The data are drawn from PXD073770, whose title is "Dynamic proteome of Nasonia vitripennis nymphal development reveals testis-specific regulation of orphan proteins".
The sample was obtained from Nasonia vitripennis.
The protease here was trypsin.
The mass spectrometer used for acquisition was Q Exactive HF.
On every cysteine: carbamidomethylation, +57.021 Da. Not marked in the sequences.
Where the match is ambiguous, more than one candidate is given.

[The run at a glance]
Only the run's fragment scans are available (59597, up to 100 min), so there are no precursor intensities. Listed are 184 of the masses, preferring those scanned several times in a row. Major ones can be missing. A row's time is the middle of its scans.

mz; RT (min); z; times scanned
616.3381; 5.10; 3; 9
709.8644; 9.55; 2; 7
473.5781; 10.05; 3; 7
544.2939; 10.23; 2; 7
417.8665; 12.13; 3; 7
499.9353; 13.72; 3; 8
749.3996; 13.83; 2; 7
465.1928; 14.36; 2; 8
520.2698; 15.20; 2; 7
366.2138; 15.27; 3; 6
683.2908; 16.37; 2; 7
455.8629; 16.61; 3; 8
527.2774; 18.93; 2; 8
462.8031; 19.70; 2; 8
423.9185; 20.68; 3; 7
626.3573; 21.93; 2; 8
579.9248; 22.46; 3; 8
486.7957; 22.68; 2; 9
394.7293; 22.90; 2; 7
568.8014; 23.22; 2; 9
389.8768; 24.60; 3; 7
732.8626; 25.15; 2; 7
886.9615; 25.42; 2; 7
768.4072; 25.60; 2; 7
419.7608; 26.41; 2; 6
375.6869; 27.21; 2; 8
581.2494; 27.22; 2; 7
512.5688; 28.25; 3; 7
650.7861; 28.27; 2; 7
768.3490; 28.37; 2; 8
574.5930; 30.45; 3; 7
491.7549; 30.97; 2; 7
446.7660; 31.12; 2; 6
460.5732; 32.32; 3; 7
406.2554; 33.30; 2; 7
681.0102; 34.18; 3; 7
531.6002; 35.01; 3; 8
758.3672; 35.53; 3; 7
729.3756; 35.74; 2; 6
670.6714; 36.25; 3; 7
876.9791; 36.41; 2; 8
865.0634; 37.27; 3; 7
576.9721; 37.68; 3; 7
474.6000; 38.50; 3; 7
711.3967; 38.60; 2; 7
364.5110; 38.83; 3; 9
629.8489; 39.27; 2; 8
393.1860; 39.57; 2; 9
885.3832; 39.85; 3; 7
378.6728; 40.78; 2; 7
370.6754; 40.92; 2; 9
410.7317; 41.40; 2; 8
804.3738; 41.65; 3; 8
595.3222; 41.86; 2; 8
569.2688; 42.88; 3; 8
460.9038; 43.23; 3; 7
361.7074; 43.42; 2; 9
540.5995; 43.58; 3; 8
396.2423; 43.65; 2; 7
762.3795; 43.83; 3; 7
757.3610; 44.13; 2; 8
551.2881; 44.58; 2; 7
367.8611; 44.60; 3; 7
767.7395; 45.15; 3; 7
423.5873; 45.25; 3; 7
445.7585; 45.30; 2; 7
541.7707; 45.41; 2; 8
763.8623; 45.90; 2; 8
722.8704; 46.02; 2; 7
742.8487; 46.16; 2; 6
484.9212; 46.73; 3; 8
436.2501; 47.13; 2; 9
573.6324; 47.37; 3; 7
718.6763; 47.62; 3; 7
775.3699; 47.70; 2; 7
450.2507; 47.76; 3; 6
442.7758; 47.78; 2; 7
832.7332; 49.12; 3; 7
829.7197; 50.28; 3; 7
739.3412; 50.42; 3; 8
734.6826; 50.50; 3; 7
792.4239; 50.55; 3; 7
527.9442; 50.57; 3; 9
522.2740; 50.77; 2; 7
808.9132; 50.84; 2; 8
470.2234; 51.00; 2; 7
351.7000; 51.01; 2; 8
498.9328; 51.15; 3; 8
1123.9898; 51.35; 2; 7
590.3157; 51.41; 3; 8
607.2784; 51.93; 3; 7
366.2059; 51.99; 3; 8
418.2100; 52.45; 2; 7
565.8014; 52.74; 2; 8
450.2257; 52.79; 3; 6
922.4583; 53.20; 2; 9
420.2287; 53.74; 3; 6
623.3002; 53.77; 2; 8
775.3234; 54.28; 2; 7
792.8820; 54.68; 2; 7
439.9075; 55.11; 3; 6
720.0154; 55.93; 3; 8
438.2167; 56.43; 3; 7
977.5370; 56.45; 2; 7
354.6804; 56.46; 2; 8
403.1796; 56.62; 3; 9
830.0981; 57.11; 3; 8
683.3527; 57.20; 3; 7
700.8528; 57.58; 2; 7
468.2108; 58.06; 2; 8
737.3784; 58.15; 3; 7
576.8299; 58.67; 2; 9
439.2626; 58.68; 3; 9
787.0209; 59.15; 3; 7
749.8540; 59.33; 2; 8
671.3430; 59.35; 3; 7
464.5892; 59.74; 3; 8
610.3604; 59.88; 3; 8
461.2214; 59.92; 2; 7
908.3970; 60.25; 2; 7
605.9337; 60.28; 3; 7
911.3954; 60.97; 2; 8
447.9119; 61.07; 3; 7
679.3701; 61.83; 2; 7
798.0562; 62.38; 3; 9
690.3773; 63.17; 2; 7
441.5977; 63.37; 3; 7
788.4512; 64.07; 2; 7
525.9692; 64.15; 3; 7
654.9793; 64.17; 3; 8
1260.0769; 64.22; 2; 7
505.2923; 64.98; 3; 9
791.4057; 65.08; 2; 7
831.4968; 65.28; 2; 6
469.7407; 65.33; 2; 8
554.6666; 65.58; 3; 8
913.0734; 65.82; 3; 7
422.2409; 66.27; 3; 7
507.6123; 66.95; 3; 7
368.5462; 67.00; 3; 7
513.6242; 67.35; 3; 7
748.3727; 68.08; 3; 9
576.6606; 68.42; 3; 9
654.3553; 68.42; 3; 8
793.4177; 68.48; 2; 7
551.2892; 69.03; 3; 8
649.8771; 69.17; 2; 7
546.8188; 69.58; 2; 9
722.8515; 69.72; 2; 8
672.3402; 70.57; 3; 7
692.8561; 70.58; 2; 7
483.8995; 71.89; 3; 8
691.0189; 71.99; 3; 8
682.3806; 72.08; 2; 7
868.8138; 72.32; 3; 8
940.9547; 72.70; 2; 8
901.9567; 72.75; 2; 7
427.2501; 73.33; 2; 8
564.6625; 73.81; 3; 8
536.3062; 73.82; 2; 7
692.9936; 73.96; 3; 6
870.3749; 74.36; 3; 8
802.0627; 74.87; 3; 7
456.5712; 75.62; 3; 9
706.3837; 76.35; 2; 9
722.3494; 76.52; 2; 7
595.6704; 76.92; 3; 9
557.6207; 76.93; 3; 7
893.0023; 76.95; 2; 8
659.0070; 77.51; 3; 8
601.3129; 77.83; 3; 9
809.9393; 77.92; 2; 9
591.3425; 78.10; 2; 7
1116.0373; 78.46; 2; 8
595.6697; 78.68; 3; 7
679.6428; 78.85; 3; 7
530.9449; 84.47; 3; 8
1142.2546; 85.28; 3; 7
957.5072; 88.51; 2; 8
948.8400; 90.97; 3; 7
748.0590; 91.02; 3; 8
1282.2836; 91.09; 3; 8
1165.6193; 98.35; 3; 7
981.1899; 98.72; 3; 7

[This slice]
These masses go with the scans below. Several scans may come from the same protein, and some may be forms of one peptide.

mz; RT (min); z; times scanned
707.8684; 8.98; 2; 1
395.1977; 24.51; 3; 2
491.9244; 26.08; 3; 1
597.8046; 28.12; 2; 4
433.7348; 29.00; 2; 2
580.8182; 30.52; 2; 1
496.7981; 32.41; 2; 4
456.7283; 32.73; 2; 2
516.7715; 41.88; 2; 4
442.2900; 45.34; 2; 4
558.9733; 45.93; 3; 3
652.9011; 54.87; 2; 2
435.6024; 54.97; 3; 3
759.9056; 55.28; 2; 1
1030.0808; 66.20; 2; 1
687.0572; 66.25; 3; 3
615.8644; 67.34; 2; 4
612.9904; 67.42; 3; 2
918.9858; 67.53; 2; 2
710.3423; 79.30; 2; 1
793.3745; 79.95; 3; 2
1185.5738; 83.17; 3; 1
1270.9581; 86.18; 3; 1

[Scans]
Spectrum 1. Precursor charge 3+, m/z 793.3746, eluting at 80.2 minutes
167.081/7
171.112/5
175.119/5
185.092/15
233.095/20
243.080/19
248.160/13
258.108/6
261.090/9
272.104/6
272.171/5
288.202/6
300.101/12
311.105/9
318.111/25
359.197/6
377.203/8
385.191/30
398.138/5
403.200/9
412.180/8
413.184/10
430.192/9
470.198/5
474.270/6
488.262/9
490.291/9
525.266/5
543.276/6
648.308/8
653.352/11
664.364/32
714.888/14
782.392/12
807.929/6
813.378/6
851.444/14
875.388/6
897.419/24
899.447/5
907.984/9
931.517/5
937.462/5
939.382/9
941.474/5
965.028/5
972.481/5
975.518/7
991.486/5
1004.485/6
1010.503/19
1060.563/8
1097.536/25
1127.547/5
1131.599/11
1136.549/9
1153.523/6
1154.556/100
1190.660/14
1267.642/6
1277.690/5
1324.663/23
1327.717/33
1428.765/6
Proposed sequence: unidentified
Several fragments fit a peptide of similar m/z: EMGIGSLDEYLETK (2+, m/z 792.88): y2 248.160 | b2 261.090 | b3 318.111 | y3 377.203 | y5 653.352 | y6 782.392 | y7 897.419 | y8 1010.503 | y9 1097.536 | y10 1154.556 | y11 1267.642 | y12 1324.663

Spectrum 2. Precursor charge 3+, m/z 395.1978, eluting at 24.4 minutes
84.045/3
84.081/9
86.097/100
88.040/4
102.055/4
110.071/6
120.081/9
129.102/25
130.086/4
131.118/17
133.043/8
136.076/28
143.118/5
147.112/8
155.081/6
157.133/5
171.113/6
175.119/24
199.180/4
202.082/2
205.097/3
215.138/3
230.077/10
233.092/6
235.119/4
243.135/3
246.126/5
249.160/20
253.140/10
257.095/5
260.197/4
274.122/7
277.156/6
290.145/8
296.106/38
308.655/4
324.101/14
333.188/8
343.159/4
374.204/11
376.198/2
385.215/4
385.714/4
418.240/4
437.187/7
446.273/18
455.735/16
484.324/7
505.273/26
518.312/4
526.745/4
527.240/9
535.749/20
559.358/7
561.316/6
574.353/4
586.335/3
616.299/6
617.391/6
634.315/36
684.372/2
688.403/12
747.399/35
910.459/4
Proposed sequence: LCYLESKDR - near certain, 99%
Protein: PurE domain-containing protein (100122105, A0A7M7G957)
Fragment annotation: E-H2O immonium 84.045 | K-NH3 immonium 84.081 | L/I immonium 86.097 | D immonium 88.040 | E immonium 102.055 | C(cam) immonium 133.043 | Y immonium 136.076 | y1 175.119 | int(LE-CO) 215.138 | int(LE) 243.135 | a2 246.126 | int(YL-CO) 249.160 | y4²⁺ 253.140 | b2 274.122 | int(YL) 277.156 | y2 290.145 | int(CY-CO) 296.106 | y5-H2O²⁺ 308.655 | int(CY) 324.101 | y6²⁺ 374.204 | y3 418.240 | b3 437.187 | y7²⁺ 455.735 | y4 505.273 | y8-H2O²⁺ 526.745 | y8-NH3²⁺ 527.240 | y8²⁺ 535.749 | y5-H2O 616.299 | y5 634.315 | y6 747.399 | y7 910.459

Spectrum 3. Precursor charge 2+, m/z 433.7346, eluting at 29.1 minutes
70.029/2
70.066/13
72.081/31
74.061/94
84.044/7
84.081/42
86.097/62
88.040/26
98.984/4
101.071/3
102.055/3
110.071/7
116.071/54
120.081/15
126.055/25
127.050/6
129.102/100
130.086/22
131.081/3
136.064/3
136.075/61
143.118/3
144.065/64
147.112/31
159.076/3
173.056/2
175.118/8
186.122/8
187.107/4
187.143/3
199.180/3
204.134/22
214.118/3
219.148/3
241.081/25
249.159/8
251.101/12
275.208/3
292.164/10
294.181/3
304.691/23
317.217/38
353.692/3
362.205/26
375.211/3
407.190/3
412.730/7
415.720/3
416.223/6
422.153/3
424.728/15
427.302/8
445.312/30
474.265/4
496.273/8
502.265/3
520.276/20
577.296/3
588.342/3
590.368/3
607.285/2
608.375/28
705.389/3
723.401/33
Proposed sequence: [Acetyl]-TDYKLGK - very likely, 95% or [Acetyl]-TDYKIGK - long shot, 5%
Protein: PurE domain-containing protein (100122105, A0A7M7G957)
Fragment annotation (first sequence): T immonium 74.061 | K-NH3 immonium 84.081 | L/I immonium 86.097 | D immonium 88.040 | a1 116.071 | y1-H2O 129.102 | y1-NH3 130.086 | Y immonium 136.075 | b1 144.065 | y1 147.112 | y2-H2O 186.122 | y2-NH3 187.107 | y2 204.134 | b2-H2O 241.081 | int(YK) 292.164 | y5²⁺ 304.691 | y3 317.217 | y6-NH3²⁺ 353.692 | y6²⁺ 362.205 | int(DYK) 407.190 | b3 422.153 | p-H2O²⁺ 424.728 | y4-H2O 427.302 | y4 445.312 | int(DYKL) 520.276 | y5 608.375 | y6-H2O 705.389 | y6 723.401

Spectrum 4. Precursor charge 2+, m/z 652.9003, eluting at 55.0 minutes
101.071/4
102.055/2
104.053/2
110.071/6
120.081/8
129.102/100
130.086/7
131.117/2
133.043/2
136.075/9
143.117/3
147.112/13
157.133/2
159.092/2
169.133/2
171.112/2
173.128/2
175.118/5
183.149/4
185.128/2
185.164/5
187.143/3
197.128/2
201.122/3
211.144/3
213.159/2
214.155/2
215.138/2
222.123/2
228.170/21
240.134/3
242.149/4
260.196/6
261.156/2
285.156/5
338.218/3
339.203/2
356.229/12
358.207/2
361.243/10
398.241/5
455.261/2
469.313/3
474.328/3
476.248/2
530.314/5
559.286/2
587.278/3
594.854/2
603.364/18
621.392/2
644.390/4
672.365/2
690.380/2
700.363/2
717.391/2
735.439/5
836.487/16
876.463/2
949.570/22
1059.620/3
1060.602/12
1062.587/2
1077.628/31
Proposed sequence: VKQLTNFITLK - near certain, 99%
Protein: PurE domain-containing protein (100122105, A0A7M7G957)
Fragment annotation: Q immonium 101.071 | F immonium 120.081 | y1-H2O 129.102 | y1-NH3 130.086 | y1 147.112 | int(LT-CO) 187.143 | int(LT-H2O) 197.128 | b2-NH3 211.144 | int(QL-CO) 214.155 | int(LT) 215.138 | b2 228.170 | int(QL) 242.149 | y2 260.196 | b3-H2O 338.218 | b3-NH3 339.203 | b3 356.229 | y3 361.243 | b4 469.313 | y4 474.328 | int(LTNF) 476.248 | y9-H2O²⁺ 530.314 | y10-NH3²⁺ 594.854 | y10²⁺ 603.364 | y5 621.392 | p-NH3²⁺ 644.390 | y6 735.439 | y7 836.487 | y8 949.570 | y9-H2O 1059.620 | y9-NH3 1060.602 | y9 1077.628

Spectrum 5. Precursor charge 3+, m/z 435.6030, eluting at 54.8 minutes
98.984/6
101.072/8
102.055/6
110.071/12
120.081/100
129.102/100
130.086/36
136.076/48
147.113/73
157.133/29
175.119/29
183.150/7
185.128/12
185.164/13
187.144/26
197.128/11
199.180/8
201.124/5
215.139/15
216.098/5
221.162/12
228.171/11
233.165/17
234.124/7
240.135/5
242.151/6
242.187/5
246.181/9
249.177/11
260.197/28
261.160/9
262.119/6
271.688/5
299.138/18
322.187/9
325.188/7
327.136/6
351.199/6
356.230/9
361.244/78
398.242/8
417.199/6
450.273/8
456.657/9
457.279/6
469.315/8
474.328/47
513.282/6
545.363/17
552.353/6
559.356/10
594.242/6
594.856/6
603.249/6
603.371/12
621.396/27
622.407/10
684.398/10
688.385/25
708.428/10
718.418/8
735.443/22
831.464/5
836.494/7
Same neutral mass as scan 4, at another charge and at about the same time. The peaks in common include scan 4's y1, y2, y3, y4, y5, y6, y7 and y10²⁺.
Proposed sequence: VKQLTNFITLK - near certain, 99%
Protein: PurE domain-containing protein (100122105, A0A7M7G957)
Fragment annotation: Q immonium 101.072 | F immonium 120.081 | y1-H2O 129.102 | y1-NH3 130.086 | y1 147.113 | int(LT-CO) 187.144 | int(LT-H2O) 197.128 | int(LT) 215.139 | int(TN) 216.098 | b2 228.171 | int(FI-CO) 233.165 | int(NF-CO) 234.124 | int(QL) 242.151 | y2-H2O 242.187 | y2 260.197 | int(FI) 261.160 | int(NF) 262.119 | b3 356.230 | y3 361.244 | b4 469.315 | y4 474.328 | b5-H2O 552.353 | y10-NH3²⁺ 594.856 | y10²⁺ 603.371 | y5 621.396 | b6 684.398 | y6-NH3 718.418 | y6 735.443 | b7 831.464 | y7 836.494

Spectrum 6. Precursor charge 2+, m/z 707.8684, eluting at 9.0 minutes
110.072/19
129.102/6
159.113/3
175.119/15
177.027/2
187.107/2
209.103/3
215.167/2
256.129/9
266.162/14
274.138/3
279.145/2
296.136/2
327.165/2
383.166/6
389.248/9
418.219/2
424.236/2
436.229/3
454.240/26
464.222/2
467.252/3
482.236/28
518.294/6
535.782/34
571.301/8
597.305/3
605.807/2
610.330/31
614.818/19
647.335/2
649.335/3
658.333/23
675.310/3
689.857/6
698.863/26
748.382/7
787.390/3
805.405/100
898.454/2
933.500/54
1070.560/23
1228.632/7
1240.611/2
Proposed sequence: VSSAHKGTEETLR - near certain, 99%
Protein: PurE domain-containing protein (100122105, A0A7M7G957)
Fragment annotation: H immonium 110.072 | a2 159.113 | y1 175.119 | b2 187.107 | int(AH) 209.103 | b3-H2O 256.129 | int(HK) 266.162 | b3 274.138 | int(SAH) 296.136 | b4-H2O 327.165 | int(SSAH) 383.166 | y3 389.248 | a5 454.240 | b5-H2O 464.222 | y8²⁺ 467.252 | b5 482.236 | y4 518.294 | y9²⁺ 535.782 | y10²⁺ 571.301 | y11-H2O²⁺ 605.807 | b6 610.330 | y11²⁺ 614.818 | y5 647.335 | b7-H2O 649.335 | y12²⁺ 658.333 | p-H2O²⁺ 698.863 | y6 748.382 | y7-H2O 787.390 | y7 805.405 | y8 933.500 | y9 1070.560 | y11 1228.632 | b12 1240.611

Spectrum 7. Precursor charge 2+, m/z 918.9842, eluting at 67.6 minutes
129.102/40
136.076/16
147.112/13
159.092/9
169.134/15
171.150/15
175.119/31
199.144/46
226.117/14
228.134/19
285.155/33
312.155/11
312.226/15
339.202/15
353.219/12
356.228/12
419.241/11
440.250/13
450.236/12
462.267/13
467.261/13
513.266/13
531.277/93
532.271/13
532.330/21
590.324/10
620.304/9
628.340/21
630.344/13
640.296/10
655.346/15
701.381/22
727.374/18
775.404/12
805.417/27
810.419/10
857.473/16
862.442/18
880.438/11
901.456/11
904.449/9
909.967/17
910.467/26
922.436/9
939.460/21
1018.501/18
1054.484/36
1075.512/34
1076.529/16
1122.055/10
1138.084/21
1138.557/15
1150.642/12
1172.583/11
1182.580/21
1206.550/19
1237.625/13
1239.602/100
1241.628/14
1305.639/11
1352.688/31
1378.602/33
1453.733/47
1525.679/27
Proposed sequence: LNGVTIGKDEYDIMLR - near certain, 99%
Protein: PurE domain-containing protein (100122105, A0A7M7G957)
Fragment annotation: Y immonium 136.076 | y1 175.119 | b2 228.134 | b3 285.155 | y3 419.241 | b5-H2O 467.261 | y4 532.330 | y10²⁺ 620.304 | y12²⁺ 727.374 | y14²⁺ 805.417 | y6 810.419 | y15²⁺ 862.442 | p-H2O²⁺ 909.967 | p-NH3²⁺ 910.467 | y7-NH3 922.436 | y7 939.460 | y8 1054.484 | b11-H2O 1172.583 | y9 1182.580 | y10 1239.602 | b12 1305.639 | y11 1352.688 | y12 1453.733

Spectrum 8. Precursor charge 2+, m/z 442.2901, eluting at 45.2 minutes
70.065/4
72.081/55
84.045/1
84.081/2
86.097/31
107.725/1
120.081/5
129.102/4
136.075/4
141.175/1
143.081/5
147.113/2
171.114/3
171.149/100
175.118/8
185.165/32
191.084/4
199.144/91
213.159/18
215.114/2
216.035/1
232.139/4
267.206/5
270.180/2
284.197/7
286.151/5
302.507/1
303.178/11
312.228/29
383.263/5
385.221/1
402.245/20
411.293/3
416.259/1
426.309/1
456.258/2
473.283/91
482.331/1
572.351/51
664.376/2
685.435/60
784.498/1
Proposed sequence: VVLVAVAGR - near certain, 99%
Protein: PurE domain-containing protein (100122105, A0A7M7G957)
Fragment annotation: V immonium 72.081 | L/I immonium 86.097 | int(VA) 171.114 | a2 171.149 | y1 175.118 | int(VL-CO) 185.165 | b2 199.144 | int(VL) 213.159 | y2-NH3 215.114 | y2 232.139 | int(VAV) 270.180 | int(LVA) 284.197 | y3-NH3 286.151 | y3 303.178 | b3 312.228 | int(VLVA) 383.263 | y4-NH3 385.221 | y4 402.245 | b4 411.293 | y5-NH3 456.258 | y5 473.283 | b5 482.331 | y6 572.351 | y7 685.435 | y8 784.498

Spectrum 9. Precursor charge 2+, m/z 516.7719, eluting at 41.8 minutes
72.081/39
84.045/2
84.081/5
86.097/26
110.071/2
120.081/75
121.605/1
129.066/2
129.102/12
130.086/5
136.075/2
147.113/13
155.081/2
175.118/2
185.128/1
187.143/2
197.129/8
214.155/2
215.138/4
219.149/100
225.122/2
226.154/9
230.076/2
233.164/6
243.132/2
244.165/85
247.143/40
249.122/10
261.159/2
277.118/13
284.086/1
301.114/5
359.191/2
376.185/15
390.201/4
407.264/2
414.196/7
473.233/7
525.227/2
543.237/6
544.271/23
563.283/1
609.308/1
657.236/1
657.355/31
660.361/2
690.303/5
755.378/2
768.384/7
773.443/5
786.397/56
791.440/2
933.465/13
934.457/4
Proposed sequence: VFELANDPK - near certain, 99%
Protein: PurE domain-containing protein (100122105, A0A7M7G957)
Fragment annotation: V immonium 72.081 | E-H2O immonium 84.045 | K-NH3 immonium 84.081 | L/I immonium 86.097 | F immonium 120.081 | y1-H2O 129.102 | y1-NH3 130.086 | y1 147.113 | int(LA) 185.128 | int(EL-CO) 215.138 | a2 219.149 | int(EL-H2O) 225.122 | y2-H2O 226.154 | int(ND) 230.076 | int(EL) 243.132 | y2 244.165 | b2 247.143 | int(FE-CO) 249.122 | int(FE) 277.118 | int(AND) 301.114 | y3 359.191 | b3 376.185 | int(FEL) 390.201 | int(LAND) 414.196 | y4 473.233 | y5 544.271 | y6 657.355 | y7-H2O 768.384 | y7 786.397 | y8 933.465

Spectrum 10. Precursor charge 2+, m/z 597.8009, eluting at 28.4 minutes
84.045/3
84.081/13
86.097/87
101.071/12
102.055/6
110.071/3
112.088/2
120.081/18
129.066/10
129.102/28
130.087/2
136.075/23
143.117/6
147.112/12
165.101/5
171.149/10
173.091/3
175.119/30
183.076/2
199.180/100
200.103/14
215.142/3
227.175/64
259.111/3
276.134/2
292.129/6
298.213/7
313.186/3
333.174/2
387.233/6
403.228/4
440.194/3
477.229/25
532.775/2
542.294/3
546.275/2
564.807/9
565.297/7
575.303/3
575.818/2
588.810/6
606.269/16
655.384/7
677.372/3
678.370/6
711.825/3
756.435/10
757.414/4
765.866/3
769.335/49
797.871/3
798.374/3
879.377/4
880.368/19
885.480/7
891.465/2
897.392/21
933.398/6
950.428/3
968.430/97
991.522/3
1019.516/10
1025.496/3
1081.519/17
Proposed sequence: ILAQYEGSGEK - very likely, 90%
Protein: PurE domain-containing protein (100122105, A0A7M7G957)
Fragment annotation: E-H2O immonium 84.045 | K-NH3 immonium 84.081 | L/I immonium 86.097 | Q immonium 101.071 | E immonium 102.055 | y1-H2O 129.102 | y1-NH3 130.087 | Y immonium 136.075 | y1 147.112 | a2 199.180 | int(AQ) 200.103 | b2 227.175 | int(QY) 292.129 | b3 298.213 | int(LAQ) 313.186 | y3 333.174 | y8-H2O²⁺ 440.194 | y5 477.229 | y6 606.269 | y7 769.335 | y8-H2O 879.377 | y8-NH3 880.368 | y8 897.392 | y9 968.430 | y10 1081.519

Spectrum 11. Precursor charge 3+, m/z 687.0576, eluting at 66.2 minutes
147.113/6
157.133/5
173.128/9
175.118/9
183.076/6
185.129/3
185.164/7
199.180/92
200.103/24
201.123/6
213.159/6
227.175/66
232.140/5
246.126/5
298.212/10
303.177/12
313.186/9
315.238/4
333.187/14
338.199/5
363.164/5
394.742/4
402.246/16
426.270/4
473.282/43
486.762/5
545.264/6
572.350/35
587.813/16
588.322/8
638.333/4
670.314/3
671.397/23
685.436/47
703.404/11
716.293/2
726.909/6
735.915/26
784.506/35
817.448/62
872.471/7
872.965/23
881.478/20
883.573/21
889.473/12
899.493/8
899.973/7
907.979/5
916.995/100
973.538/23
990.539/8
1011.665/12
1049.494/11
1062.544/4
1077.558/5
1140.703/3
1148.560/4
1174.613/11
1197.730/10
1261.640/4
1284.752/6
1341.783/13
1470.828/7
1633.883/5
Against scan 10, the neutral mass is about 864.56 Da heavier. Recurring here: that scan's b2 and b3. Shifted by that mass: that scan's y1 to 1011.665 (y10 here), y3 to 1197.730 (y12 here), y5 to 1341.783 (y14 here), y6 to 1470.828 (y15 here), y7 to 1633.883 (y16 here).
Proposed sequence: ILAQYEGSGEKVVLVAVAGR - near certain, 99%
Protein: PurE domain-containing protein (100122105, A0A7M7G957)
Fragment annotation: int(LA-CO) 157.133 | y1 175.118 | int(LA) 185.129 | int(VL-CO) 185.164 | a2 199.180 | int(AQ) 200.103 | int(VL) 213.159 | b2 227.175 | y2 232.140 | b3 298.212 | y3 303.177 | int(LAQ) 313.186 | int(AQY) 363.164 | y4 402.246 | b4 426.270 | y5 473.282 | y6 572.350 | b12²⁺ 638.333 | y14²⁺ 671.397 | y7 685.436 | y15-H2O²⁺ 726.909 | y15²⁺ 735.915 | y8 784.506 | y16²⁺ 817.448 | y17-H2O²⁺ 872.471 | y17-NH3²⁺ 872.965 | y17²⁺ 881.478 | y9 883.573 | y18²⁺ 916.995 | y19²⁺ 973.538 | y10 1011.665 | y11 1140.703 | y12 1197.730 | y13 1284.752 | y14 1341.783 | y15 1470.828 | y16 1633.883

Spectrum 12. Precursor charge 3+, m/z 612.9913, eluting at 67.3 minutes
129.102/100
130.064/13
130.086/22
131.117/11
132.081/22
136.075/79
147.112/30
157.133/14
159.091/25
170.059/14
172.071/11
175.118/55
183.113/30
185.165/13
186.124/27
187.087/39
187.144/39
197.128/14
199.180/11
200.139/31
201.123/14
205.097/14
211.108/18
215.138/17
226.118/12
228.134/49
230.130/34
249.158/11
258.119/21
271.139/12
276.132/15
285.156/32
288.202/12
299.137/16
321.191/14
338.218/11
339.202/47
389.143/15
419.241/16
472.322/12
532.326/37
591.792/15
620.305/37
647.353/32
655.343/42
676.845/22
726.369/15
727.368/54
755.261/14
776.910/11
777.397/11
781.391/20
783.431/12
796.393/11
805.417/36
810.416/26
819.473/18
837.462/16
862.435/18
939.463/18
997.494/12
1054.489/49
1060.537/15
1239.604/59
The same neutral mass as scan 7, in a different charge state and at about the same time. The peaks in common include that scan's y6, y7, y8, y10, y10²⁺, y12²⁺, y14²⁺ and y15²⁺.
Proposed sequence: LNGVTIGKDEYDIMLR - near certain, 99%
Protein: PurE domain-containing protein (100122105, A0A7M7G957)
Fragment annotation: Y immonium 136.075 | int(NG) 172.071 | y1 175.118 | int(VT-H2O) 183.113 | int(GK) 186.124 | int(TI-CO) 187.144 | int(TI-H2O) 197.128 | a2 200.139 | int(VT) 201.123 | b2-NH3 211.108 | int(TI) 215.138 | b2 228.134 | int(NGV) 271.139 | b3 285.156 | y2 288.202 | y3 419.241 | y4 532.326 | y9²⁺ 591.792 | y10²⁺ 620.305 | y5 647.353 | y11²⁺ 676.845 | y12²⁺ 727.368 | y13²⁺ 776.910 | y14²⁺ 805.417 | y6 810.416 | y15²⁺ 862.435 | y7 939.463 | y8 1054.489 | y10 1239.604

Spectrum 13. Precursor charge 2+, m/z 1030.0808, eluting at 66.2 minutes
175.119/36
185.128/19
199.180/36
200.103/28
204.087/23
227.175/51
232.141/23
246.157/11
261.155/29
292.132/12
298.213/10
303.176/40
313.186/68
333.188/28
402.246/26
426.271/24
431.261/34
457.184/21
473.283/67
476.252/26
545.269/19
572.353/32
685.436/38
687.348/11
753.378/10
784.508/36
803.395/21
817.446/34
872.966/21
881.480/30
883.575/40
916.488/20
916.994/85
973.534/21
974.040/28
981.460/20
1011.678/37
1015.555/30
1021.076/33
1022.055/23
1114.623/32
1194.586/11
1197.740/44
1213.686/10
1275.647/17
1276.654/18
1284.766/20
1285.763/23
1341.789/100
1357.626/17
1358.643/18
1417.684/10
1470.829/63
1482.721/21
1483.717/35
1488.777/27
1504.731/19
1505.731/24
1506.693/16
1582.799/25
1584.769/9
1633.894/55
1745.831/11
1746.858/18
Same neutral mass as scan 11, at another charge and at about the same time. Recurring here: scan 11's y13, y14, y15, y16, y16²⁺, y17²⁺, y18²⁺ and y19²⁺.
Proposed sequence: ILAQYEGSGEKVVLVAVAGR - near certain, 99%
Protein: PurE domain-containing protein (100122105, A0A7M7G957)
Fragment annotation: y1 175.119 | int(LA) 185.128 | a2 199.180 | int(AQ) 200.103 | b2 227.175 | y2 232.141 | int(QY) 292.132 | b3 298.213 | y3 303.176 | int(LAQ) 313.186 | y4 402.246 | b4 426.271 | y5 473.283 | int(LAQY) 476.252 | y6 572.353 | y7 685.436 | y8 784.508 | y16²⁺ 817.446 | y17-NH3²⁺ 872.966 | y17²⁺ 881.480 | y9 883.575 | y18²⁺ 916.994 | y19²⁺ 973.534 | y19²⁺+i 974.040 | y10 1011.678 | p-H2O²⁺ 1021.076 | y12 1197.740 | b12 1275.647 | b12+i 1276.654 | y13 1284.766 | y13+i 1285.763 | y14 1341.789 | y15 1470.829 | y16 1633.894

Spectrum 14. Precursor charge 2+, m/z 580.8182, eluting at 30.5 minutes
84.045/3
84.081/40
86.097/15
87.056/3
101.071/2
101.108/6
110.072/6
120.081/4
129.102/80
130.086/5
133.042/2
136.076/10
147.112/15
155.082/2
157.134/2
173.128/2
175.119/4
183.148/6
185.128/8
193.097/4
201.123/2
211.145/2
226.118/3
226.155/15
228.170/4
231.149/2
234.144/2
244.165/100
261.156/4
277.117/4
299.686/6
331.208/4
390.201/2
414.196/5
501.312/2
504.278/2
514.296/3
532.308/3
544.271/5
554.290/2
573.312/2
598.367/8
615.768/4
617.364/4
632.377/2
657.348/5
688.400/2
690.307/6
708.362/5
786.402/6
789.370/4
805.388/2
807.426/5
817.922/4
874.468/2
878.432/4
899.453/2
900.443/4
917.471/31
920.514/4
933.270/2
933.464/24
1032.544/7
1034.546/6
Relative to scan 9, the neutral mass is about 128.09 Da heavier. Shared peaks include scan 9's y1, y2, y5, y7 and y8. Shifted by that mass: scan 9's b3 to 504.278 (b4 here).
Proposed sequence: KVFELANDPK - near certain, 99%
Protein: PurE domain-containing protein (100122105, A0A7M7G957)
Fragment annotation: E-H2O immonium 84.045 | K-NH3 immonium 84.081 | L/I immonium 86.097 | N immonium 87.056 | a1 101.108 | F immonium 120.081 | y1-H2O 129.102 | y1-NH3 130.086 | y1 147.112 | int(LA-CO) 157.134 | int(LA) 185.128 | b2-NH3 211.145 | y2-H2O 226.155 | b2 228.170 | y2 244.165 | int(FE) 277.117 | int(FEL) 390.201 | int(LAND) 414.196 | b4 504.278 | y5 544.271 | b5 617.364 | b6 688.400 | y7 786.402 | b8-H2O 899.453 | b8-NH3 900.443 | b8 917.471 | y8 933.464

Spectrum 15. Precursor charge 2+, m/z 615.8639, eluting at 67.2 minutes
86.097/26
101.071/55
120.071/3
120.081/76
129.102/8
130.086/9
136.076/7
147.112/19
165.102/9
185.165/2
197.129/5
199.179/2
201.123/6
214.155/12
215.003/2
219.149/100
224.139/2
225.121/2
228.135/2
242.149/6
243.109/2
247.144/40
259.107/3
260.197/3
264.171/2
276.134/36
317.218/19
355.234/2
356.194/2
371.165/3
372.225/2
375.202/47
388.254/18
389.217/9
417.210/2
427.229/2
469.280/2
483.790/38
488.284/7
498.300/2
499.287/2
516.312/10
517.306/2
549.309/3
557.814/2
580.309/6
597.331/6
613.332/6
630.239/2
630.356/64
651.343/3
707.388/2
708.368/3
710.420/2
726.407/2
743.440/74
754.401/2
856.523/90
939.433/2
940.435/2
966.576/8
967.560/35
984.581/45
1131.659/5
Proposed sequence: VFQLLNQAGIK - near certain, 99%
Protein: PurE domain-containing protein (100122105, A0A7M7G957)
Fragment annotation: L/I immonium 86.097 | Q immonium 101.071 | F immonium 120.081 | y1-H2O 129.102 | y1-NH3 130.086 | y1 147.112 | int(QL-CO) 214.155 | a2 219.149 | int(LN) 228.135 | int(QL) 242.149 | int(NQ) 243.109 | b2 247.144 | y2 260.197 | int(FQ) 276.134 | y3 317.218 | int(QLL) 355.234 | int(LNQ) 356.194 | int(NQAG) 371.165 | y7²⁺ 372.225 | b3 375.202 | y4 388.254 | int(FQL) 389.217 | int(LNQA) 427.229 | int(QLLN) 469.280 | b4 488.284 | y5-NH3 499.287 | y5 516.312 | y10-NH3²⁺ 557.814 | y6-NH3 613.332 | y6 630.356 | y7-NH3 726.407 | y7 743.440 | y8 856.523 | y9-NH3 967.560 | y9 984.581 | y10 1131.659

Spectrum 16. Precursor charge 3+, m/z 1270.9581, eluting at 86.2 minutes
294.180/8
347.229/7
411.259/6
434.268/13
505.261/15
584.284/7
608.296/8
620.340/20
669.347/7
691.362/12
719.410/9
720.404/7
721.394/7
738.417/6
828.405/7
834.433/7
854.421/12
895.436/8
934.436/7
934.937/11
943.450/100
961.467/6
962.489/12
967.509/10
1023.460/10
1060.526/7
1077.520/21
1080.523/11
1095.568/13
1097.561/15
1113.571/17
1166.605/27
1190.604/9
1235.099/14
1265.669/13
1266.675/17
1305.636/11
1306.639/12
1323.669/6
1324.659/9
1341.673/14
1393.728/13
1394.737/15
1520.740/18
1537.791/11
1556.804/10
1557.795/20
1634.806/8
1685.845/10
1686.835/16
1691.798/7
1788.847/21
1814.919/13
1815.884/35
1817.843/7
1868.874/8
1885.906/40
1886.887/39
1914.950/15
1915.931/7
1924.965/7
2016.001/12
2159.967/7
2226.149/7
Proposed sequence: SNGLGPVLSGNTPFPVINCPPGNSQDIDQDVWSSLK picked at isotope +1 - near certain, 99%
Protein: PurE domain-containing protein (100122105, A0A7M7G957)
Fragment annotation: y3 347.229 | y4 434.268 | int(PVINC) 584.284 | b7-NH3 608.296 | y5 620.340 | y6 719.410 | b8-H2O 720.404 | b8-NH3 721.394 | b8 738.417 | y7 834.433 | y17-H2O²⁺ 934.436 | y17-NH3²⁺ 934.937 | y17²⁺ 943.450 | y8 962.489 | y18²⁺ 1023.460 | y9 1077.520 | b12-NH3 1080.523 | b12 1097.561 | y10 1190.604 | y22²⁺ 1235.099 | y11 1305.636 | y11+i 1306.639 | b14-H2O 1323.669 | b14-NH3 1324.659 | b14 1341.673 | y13 1520.740 | b16 1537.791 | y15 1691.798 | y16 1788.847 | y17-NH3 1868.874 | y17 1885.906 | b19 1924.965 | y19 2159.967

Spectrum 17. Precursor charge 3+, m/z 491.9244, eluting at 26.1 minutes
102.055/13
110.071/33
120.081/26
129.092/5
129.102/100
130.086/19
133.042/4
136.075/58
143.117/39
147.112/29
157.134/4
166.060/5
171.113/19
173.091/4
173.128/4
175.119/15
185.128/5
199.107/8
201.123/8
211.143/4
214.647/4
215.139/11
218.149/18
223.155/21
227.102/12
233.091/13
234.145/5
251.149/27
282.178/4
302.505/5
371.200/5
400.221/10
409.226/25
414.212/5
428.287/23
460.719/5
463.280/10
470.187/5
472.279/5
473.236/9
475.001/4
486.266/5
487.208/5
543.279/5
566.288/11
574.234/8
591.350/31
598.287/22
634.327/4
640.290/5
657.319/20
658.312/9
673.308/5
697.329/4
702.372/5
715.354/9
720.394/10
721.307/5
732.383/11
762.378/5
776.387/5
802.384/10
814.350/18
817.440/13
Proposed sequence: AVKEDNPEYPIAK - near certain, 99%
Protein: CREG-like beta-barrel domain-containing protein (A0A7M7HB70)
Fragment annotation: E immonium 102.055 | y1-H2O 129.102 | y1-NH3 130.086 | Y immonium 136.075 | a2 143.117 | y1 147.112 | int(IA-CO) 157.134 | b2 171.113 | int(IA) 185.128 | int(PE-CO) 199.107 | y2-NH3 201.123 | int(PI) 211.143 | y4²⁺ 214.647 | y2 218.149 | int(PE) 227.102 | b3-NH3 282.178 | y7-H2O²⁺ 400.221 | y7²⁺ 409.226 | y4 428.287 | b5 543.279 | y5 591.350 | b6-NH3 640.290 | b6 657.319 | y6 720.394 | y7 817.440

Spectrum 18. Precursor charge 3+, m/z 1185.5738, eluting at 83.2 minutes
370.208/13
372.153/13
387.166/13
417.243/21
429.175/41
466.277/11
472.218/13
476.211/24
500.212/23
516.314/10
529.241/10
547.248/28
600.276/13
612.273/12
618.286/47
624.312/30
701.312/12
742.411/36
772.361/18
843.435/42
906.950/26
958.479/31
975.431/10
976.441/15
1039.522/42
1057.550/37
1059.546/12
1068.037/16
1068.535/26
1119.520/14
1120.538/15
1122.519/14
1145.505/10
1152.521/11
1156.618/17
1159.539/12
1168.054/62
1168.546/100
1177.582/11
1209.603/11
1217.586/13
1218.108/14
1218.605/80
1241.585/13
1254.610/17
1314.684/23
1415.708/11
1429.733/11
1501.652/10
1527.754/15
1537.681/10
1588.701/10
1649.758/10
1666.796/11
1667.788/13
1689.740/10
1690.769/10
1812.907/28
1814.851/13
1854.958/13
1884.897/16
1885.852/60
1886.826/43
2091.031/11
Proposed sequence: WVADQLEYLVPPPSAHVIIFMGSPSDEEHCK picked at isotope +3 - toss-up, 60%
Protein: PurE domain-containing protein (100122105, A0A7M7G957), if the peptide is right
Fragment annotation: b4 472.218 | b5 600.276 | y20²⁺ 1119.520 | y21-NH3²⁺ 1159.539 | y21²⁺ 1168.054 | y21²⁺+i 1168.546 | y22²⁺ 1217.586 | b11 1314.684 | y14 1649.758 | y16 1885.852

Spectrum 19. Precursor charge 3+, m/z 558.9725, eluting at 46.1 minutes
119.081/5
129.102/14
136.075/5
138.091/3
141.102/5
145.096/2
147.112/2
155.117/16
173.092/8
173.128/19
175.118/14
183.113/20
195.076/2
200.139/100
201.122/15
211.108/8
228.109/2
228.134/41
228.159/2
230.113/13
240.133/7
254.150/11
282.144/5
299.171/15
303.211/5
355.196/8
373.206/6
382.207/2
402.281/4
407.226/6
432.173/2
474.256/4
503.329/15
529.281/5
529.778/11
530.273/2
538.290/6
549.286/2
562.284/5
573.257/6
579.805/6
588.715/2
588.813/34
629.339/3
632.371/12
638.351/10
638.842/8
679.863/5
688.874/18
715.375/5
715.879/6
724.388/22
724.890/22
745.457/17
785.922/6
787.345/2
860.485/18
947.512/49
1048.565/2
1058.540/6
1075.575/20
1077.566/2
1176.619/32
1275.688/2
Proposed sequence: NLATVTQSDLETVKR - near certain, 99%
Protein: PurE domain-containing protein (100122105, A0A7M7G957)
Fragment annotation: int(AT-CO) 145.096 | int(AT) 173.092 | int(TV-CO) 173.128 | y1 175.118 | int(TV-H2O) 183.113 | a2 200.139 | int(TV) 201.122 | b2-NH3 211.108 | b2 228.134 | int(TQ) 230.113 | b3-NH3 282.144 | b3 299.171 | y2 303.211 | int(ATVT) 373.206 | b4-H2O 382.207 | y3 402.281 | int(TQSD) 432.173 | y8²⁺ 474.256 | y4 503.329 | y9-H2O²⁺ 529.281 | y9-NH3²⁺ 529.778 | y9²⁺ 538.290 | y10-H2O²⁺ 579.805 | y10²⁺ 588.813 | y11-H2O²⁺ 629.339 | y5 632.371 | y11²⁺ 638.351 | y12-H2O²⁺ 679.863 | y12²⁺ 688.874 | y13-NH3²⁺ 715.879 | y13²⁺ 724.388 | y13²⁺+i 724.890 | y6 745.457 | y7 860.485 | y8 947.512 | y9-NH3 1058.540 | y9 1075.575 | y10 1176.619 | y11 1275.688

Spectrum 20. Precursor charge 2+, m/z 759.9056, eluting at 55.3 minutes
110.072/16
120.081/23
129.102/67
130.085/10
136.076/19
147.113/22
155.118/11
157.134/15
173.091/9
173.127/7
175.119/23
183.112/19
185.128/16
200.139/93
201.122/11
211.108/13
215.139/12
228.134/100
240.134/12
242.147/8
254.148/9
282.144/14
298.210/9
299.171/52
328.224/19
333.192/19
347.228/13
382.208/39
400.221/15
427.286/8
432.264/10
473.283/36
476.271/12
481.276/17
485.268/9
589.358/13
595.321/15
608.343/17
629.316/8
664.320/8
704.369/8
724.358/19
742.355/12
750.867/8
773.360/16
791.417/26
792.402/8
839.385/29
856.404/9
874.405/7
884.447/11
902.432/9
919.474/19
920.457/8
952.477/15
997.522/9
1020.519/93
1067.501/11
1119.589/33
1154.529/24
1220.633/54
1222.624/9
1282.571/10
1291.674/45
Relative to scan 19, this peptide measures about 156.10 Da lighter. The peaks in common include scan 19's b2 and b3. Shifted by that mass: scan 19's y2 to 147.113 (y1 here), y4 to 347.228 (y3 here), y5 to 476.271 (y4 here), y6 to 589.358 (y5 here), y8 to 791.417 (y7 here).
Proposed sequence: NLATVTQSDLETVK - near certain, 99%
Protein: PurE domain-containing protein (100122105, A0A7M7G957)
Fragment annotation: y1-H2O 129.102 | y1-NH3 130.085 | y1 147.113 | int(LA-CO) 157.134 | int(AT) 173.091 | int(TV-CO) 173.127 | int(TV-H2O) 183.112 | int(LA) 185.128 | a2 200.139 | int(TV) 201.122 | b2-NH3 211.108 | b2 228.134 | b3-NH3 282.144 | b3 299.171 | y3 347.228 | b4-H2O 382.208 | b4 400.221 | y4 476.271 | b5-H2O 481.276 | y5 589.358 | y7 791.417 | y8 919.474 | y9 1020.519 | y10 1119.589 | y11 1220.633 | y12 1291.674

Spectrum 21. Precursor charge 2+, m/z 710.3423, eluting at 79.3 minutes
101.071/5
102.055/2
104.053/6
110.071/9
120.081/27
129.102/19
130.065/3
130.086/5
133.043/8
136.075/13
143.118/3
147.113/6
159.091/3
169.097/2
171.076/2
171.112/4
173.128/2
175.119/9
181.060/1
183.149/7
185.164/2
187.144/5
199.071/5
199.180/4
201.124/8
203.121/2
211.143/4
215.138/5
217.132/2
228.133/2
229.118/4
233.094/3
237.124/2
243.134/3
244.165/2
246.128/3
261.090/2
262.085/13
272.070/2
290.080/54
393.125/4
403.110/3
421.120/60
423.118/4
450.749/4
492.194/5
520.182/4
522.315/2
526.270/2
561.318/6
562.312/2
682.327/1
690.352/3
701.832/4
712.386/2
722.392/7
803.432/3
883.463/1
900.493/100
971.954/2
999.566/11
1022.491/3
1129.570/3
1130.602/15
Proposed sequence: CEMVPIEWVTR - near certain, 99%
Protein: PurE domain-containing protein (100122105, A0A7M7G957)
Fragment annotation: E immonium 102.055 | M immonium 104.053 | a1 133.043 | W immonium 159.091 | int(VT-CO) 173.128 | y1 175.119 | int(PI-CO) 183.149 | int(VT) 201.124 | int(PI) 211.143 | int(IE-CO) 215.138 | int(EM-CO) 233.094 | int(IE) 243.134 | int(EM) 261.090 | a2 262.085 | b2-H2O 272.070 | b2 290.080 | a3 393.125 | b3-H2O 403.110 | b3 421.120 | y7²⁺ 450.749 | a4 492.194 | b4 520.182 | y4 561.318 | y5 690.352 | p-NH3²⁺ 701.832 | y6 803.432 | y7-NH3 883.463 | y7 900.493 | y8 999.566 | y9 1130.602

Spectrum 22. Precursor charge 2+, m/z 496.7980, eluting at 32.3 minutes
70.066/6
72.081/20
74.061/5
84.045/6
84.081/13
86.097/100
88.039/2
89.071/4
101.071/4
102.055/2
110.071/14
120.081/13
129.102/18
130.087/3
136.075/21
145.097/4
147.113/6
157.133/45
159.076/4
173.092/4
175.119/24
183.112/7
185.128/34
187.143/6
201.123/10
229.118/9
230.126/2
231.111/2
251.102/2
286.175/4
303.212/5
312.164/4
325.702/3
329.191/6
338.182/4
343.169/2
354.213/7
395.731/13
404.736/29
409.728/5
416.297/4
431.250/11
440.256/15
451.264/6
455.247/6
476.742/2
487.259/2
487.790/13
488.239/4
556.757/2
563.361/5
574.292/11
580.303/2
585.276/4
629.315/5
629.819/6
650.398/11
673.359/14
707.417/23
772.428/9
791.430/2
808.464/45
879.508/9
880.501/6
Proposed sequence: LATGSFLKR - near certain, 99%
Protein: PurE domain-containing protein (100122105, A0A7M7G957)
Fragment annotation: T immonium 74.061 | K-NH3 immonium 84.081 | L/I immonium 86.097 | F immonium 120.081 | int(AT-CO) 145.097 | a2 157.133 | int(TG) 159.076 | int(AT) 173.092 | y1 175.119 | b2 185.128 | b3 286.175 | y2 303.212 | y5²⁺ 325.702 | y6²⁺ 354.213 | y7-H2O²⁺ 395.731 | y7²⁺ 404.736 | y3 416.297 | y8-H2O²⁺ 431.250 | y8²⁺ 440.256 | p-H2O²⁺ 487.790 | y4 563.361 | y5 650.398 | y6 707.417 | y7-NH3 791.430 | y7 808.464 | y8 879.508

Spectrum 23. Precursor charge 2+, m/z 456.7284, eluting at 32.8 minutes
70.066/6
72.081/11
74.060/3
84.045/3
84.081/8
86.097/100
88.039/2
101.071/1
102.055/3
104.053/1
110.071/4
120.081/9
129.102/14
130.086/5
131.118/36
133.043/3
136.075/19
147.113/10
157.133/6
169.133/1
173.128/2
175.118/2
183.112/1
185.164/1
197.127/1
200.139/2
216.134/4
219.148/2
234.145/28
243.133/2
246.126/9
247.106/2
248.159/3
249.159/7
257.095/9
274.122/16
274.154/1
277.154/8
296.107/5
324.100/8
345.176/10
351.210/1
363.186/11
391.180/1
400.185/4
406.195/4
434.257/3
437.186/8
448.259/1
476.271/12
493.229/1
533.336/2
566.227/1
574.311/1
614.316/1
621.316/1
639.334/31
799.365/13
Relative to scan 2, the neutral mass is about 271.13 Da lighter. Shared peaks include scan 2's b2 and b3. Shifted by that mass: scan 2's y3 to 147.113 (y1 here), y4 to 234.145 (y2 here), y5 to 363.186 (y3 here), y6 to 476.271 (y4 here), y7 to 639.334 (y5 here).
Proposed sequence: LCYLESK - near certain, 99%
Protein: PurE domain-containing protein (100122105, A0A7M7G957)
Fragment annotation: E-H2O immonium 84.045 | K-NH3 immonium 84.081 | L/I immonium 86.097 | E immonium 102.055 | y1-H2O 129.102 | y1-NH3 130.086 | C(cam) immonium 133.043 | Y immonium 136.075 | y1 147.113 | y2-H2O 216.134 | y2 234.145 | int(LE) 243.133 | a2 246.126 | int(YL-CO) 249.159 | b2 274.122 | int(YL) 277.154 | int(CY-CO) 296.107 | int(CY) 324.100 | y3-H2O 345.176 | y3 363.186 | y6-H2O²⁺ 391.180 | y6²⁺ 400.185 | int(YLE) 406.195 | b3 437.186 | y4 476.271 | int(YLES) 493.229 | int(CYLE) 566.227 | y5 639.334 | y6 799.365

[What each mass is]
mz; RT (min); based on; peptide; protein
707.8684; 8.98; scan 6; VSSAHKGTEETLR; PurE domain-containing protein (A0A7M7G957)
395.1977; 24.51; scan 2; LCYLESKDR; PurE domain-containing protein (A0A7M7G957)
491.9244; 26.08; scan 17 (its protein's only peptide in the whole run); AVKEDNPEYPIAK; CREG-like beta-barrel domain-containing protein (A0A7M7HB70) (rests on one peptide)
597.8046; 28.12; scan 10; ILAQYEGSGEK; PurE domain-containing protein (A0A7M7G957)
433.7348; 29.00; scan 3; [Acetyl]-TDYKLGK; PurE domain-containing protein (A0A7M7G957)
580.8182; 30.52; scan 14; KVFELANDPK; PurE domain-containing protein (A0A7M7G957)
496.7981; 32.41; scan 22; LATGSFLKR; PurE domain-containing protein (A0A7M7G957)
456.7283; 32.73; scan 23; LCYLESK; PurE domain-containing protein (A0A7M7G957)
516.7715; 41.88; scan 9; VFELANDPK; PurE domain-containing protein (A0A7M7G957)
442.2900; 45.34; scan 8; VVLVAVAGR; PurE domain-containing protein (A0A7M7G957)
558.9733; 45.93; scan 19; NLATVTQSDLETVKR; PurE domain-containing protein (A0A7M7G957)
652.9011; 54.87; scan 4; VKQLTNFITLK; PurE domain-containing protein (A0A7M7G957)
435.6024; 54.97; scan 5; VKQLTNFITLK; PurE domain-containing protein (A0A7M7G957)
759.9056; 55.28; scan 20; NLATVTQSDLETVK; PurE domain-containing protein (A0A7M7G957)
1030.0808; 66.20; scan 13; ILAQYEGSGEKVVLVAVAGR; PurE domain-containing protein (A0A7M7G957)
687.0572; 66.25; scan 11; ILAQYEGSGEKVVLVAVAGR; PurE domain-containing protein (A0A7M7G957)
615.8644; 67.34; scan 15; VFQLLNQAGIK; PurE domain-containing protein (A0A7M7G957)
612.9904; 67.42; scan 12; LNGVTIGKDEYDIMLR; PurE domain-containing protein (A0A7M7G957)
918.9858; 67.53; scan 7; LNGVTIGKDEYDIMLR; PurE domain-containing protein (A0A7M7G957)
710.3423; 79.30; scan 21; CEMVPIEWVTR; PurE domain-containing protein (A0A7M7G957)
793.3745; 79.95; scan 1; unassigned; -
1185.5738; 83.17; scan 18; WVADQLEYLVPPPSAHVIIFMGSPSDEEHCK picked at isotope +3 (uncertain); PurE domain-containing protein (A0A7M7G957), if the peptide is right
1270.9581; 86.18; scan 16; SNGLGPVLSGNTPFPVINCPPGNSQDIDQDVWSSLK picked at isotope +1; PurE domain-containing protein (A0A7M7G957)

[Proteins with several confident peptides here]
- Scans 2, 3, 4, 5, 6, 7, 8, 9, 10, 11, 12, 13, 14, 15, 16, 19, 20, 21, 22 and 23: 17 peptides of PurE domain-containing protein (100122105, A0A7M7G957). These scans cover residues 2-8, 17-35, 61-71, 88-98, 100-108, 149-164, 229-243, 294-362 and 399-409 of its 421 residues. Scan 18 may belong here too.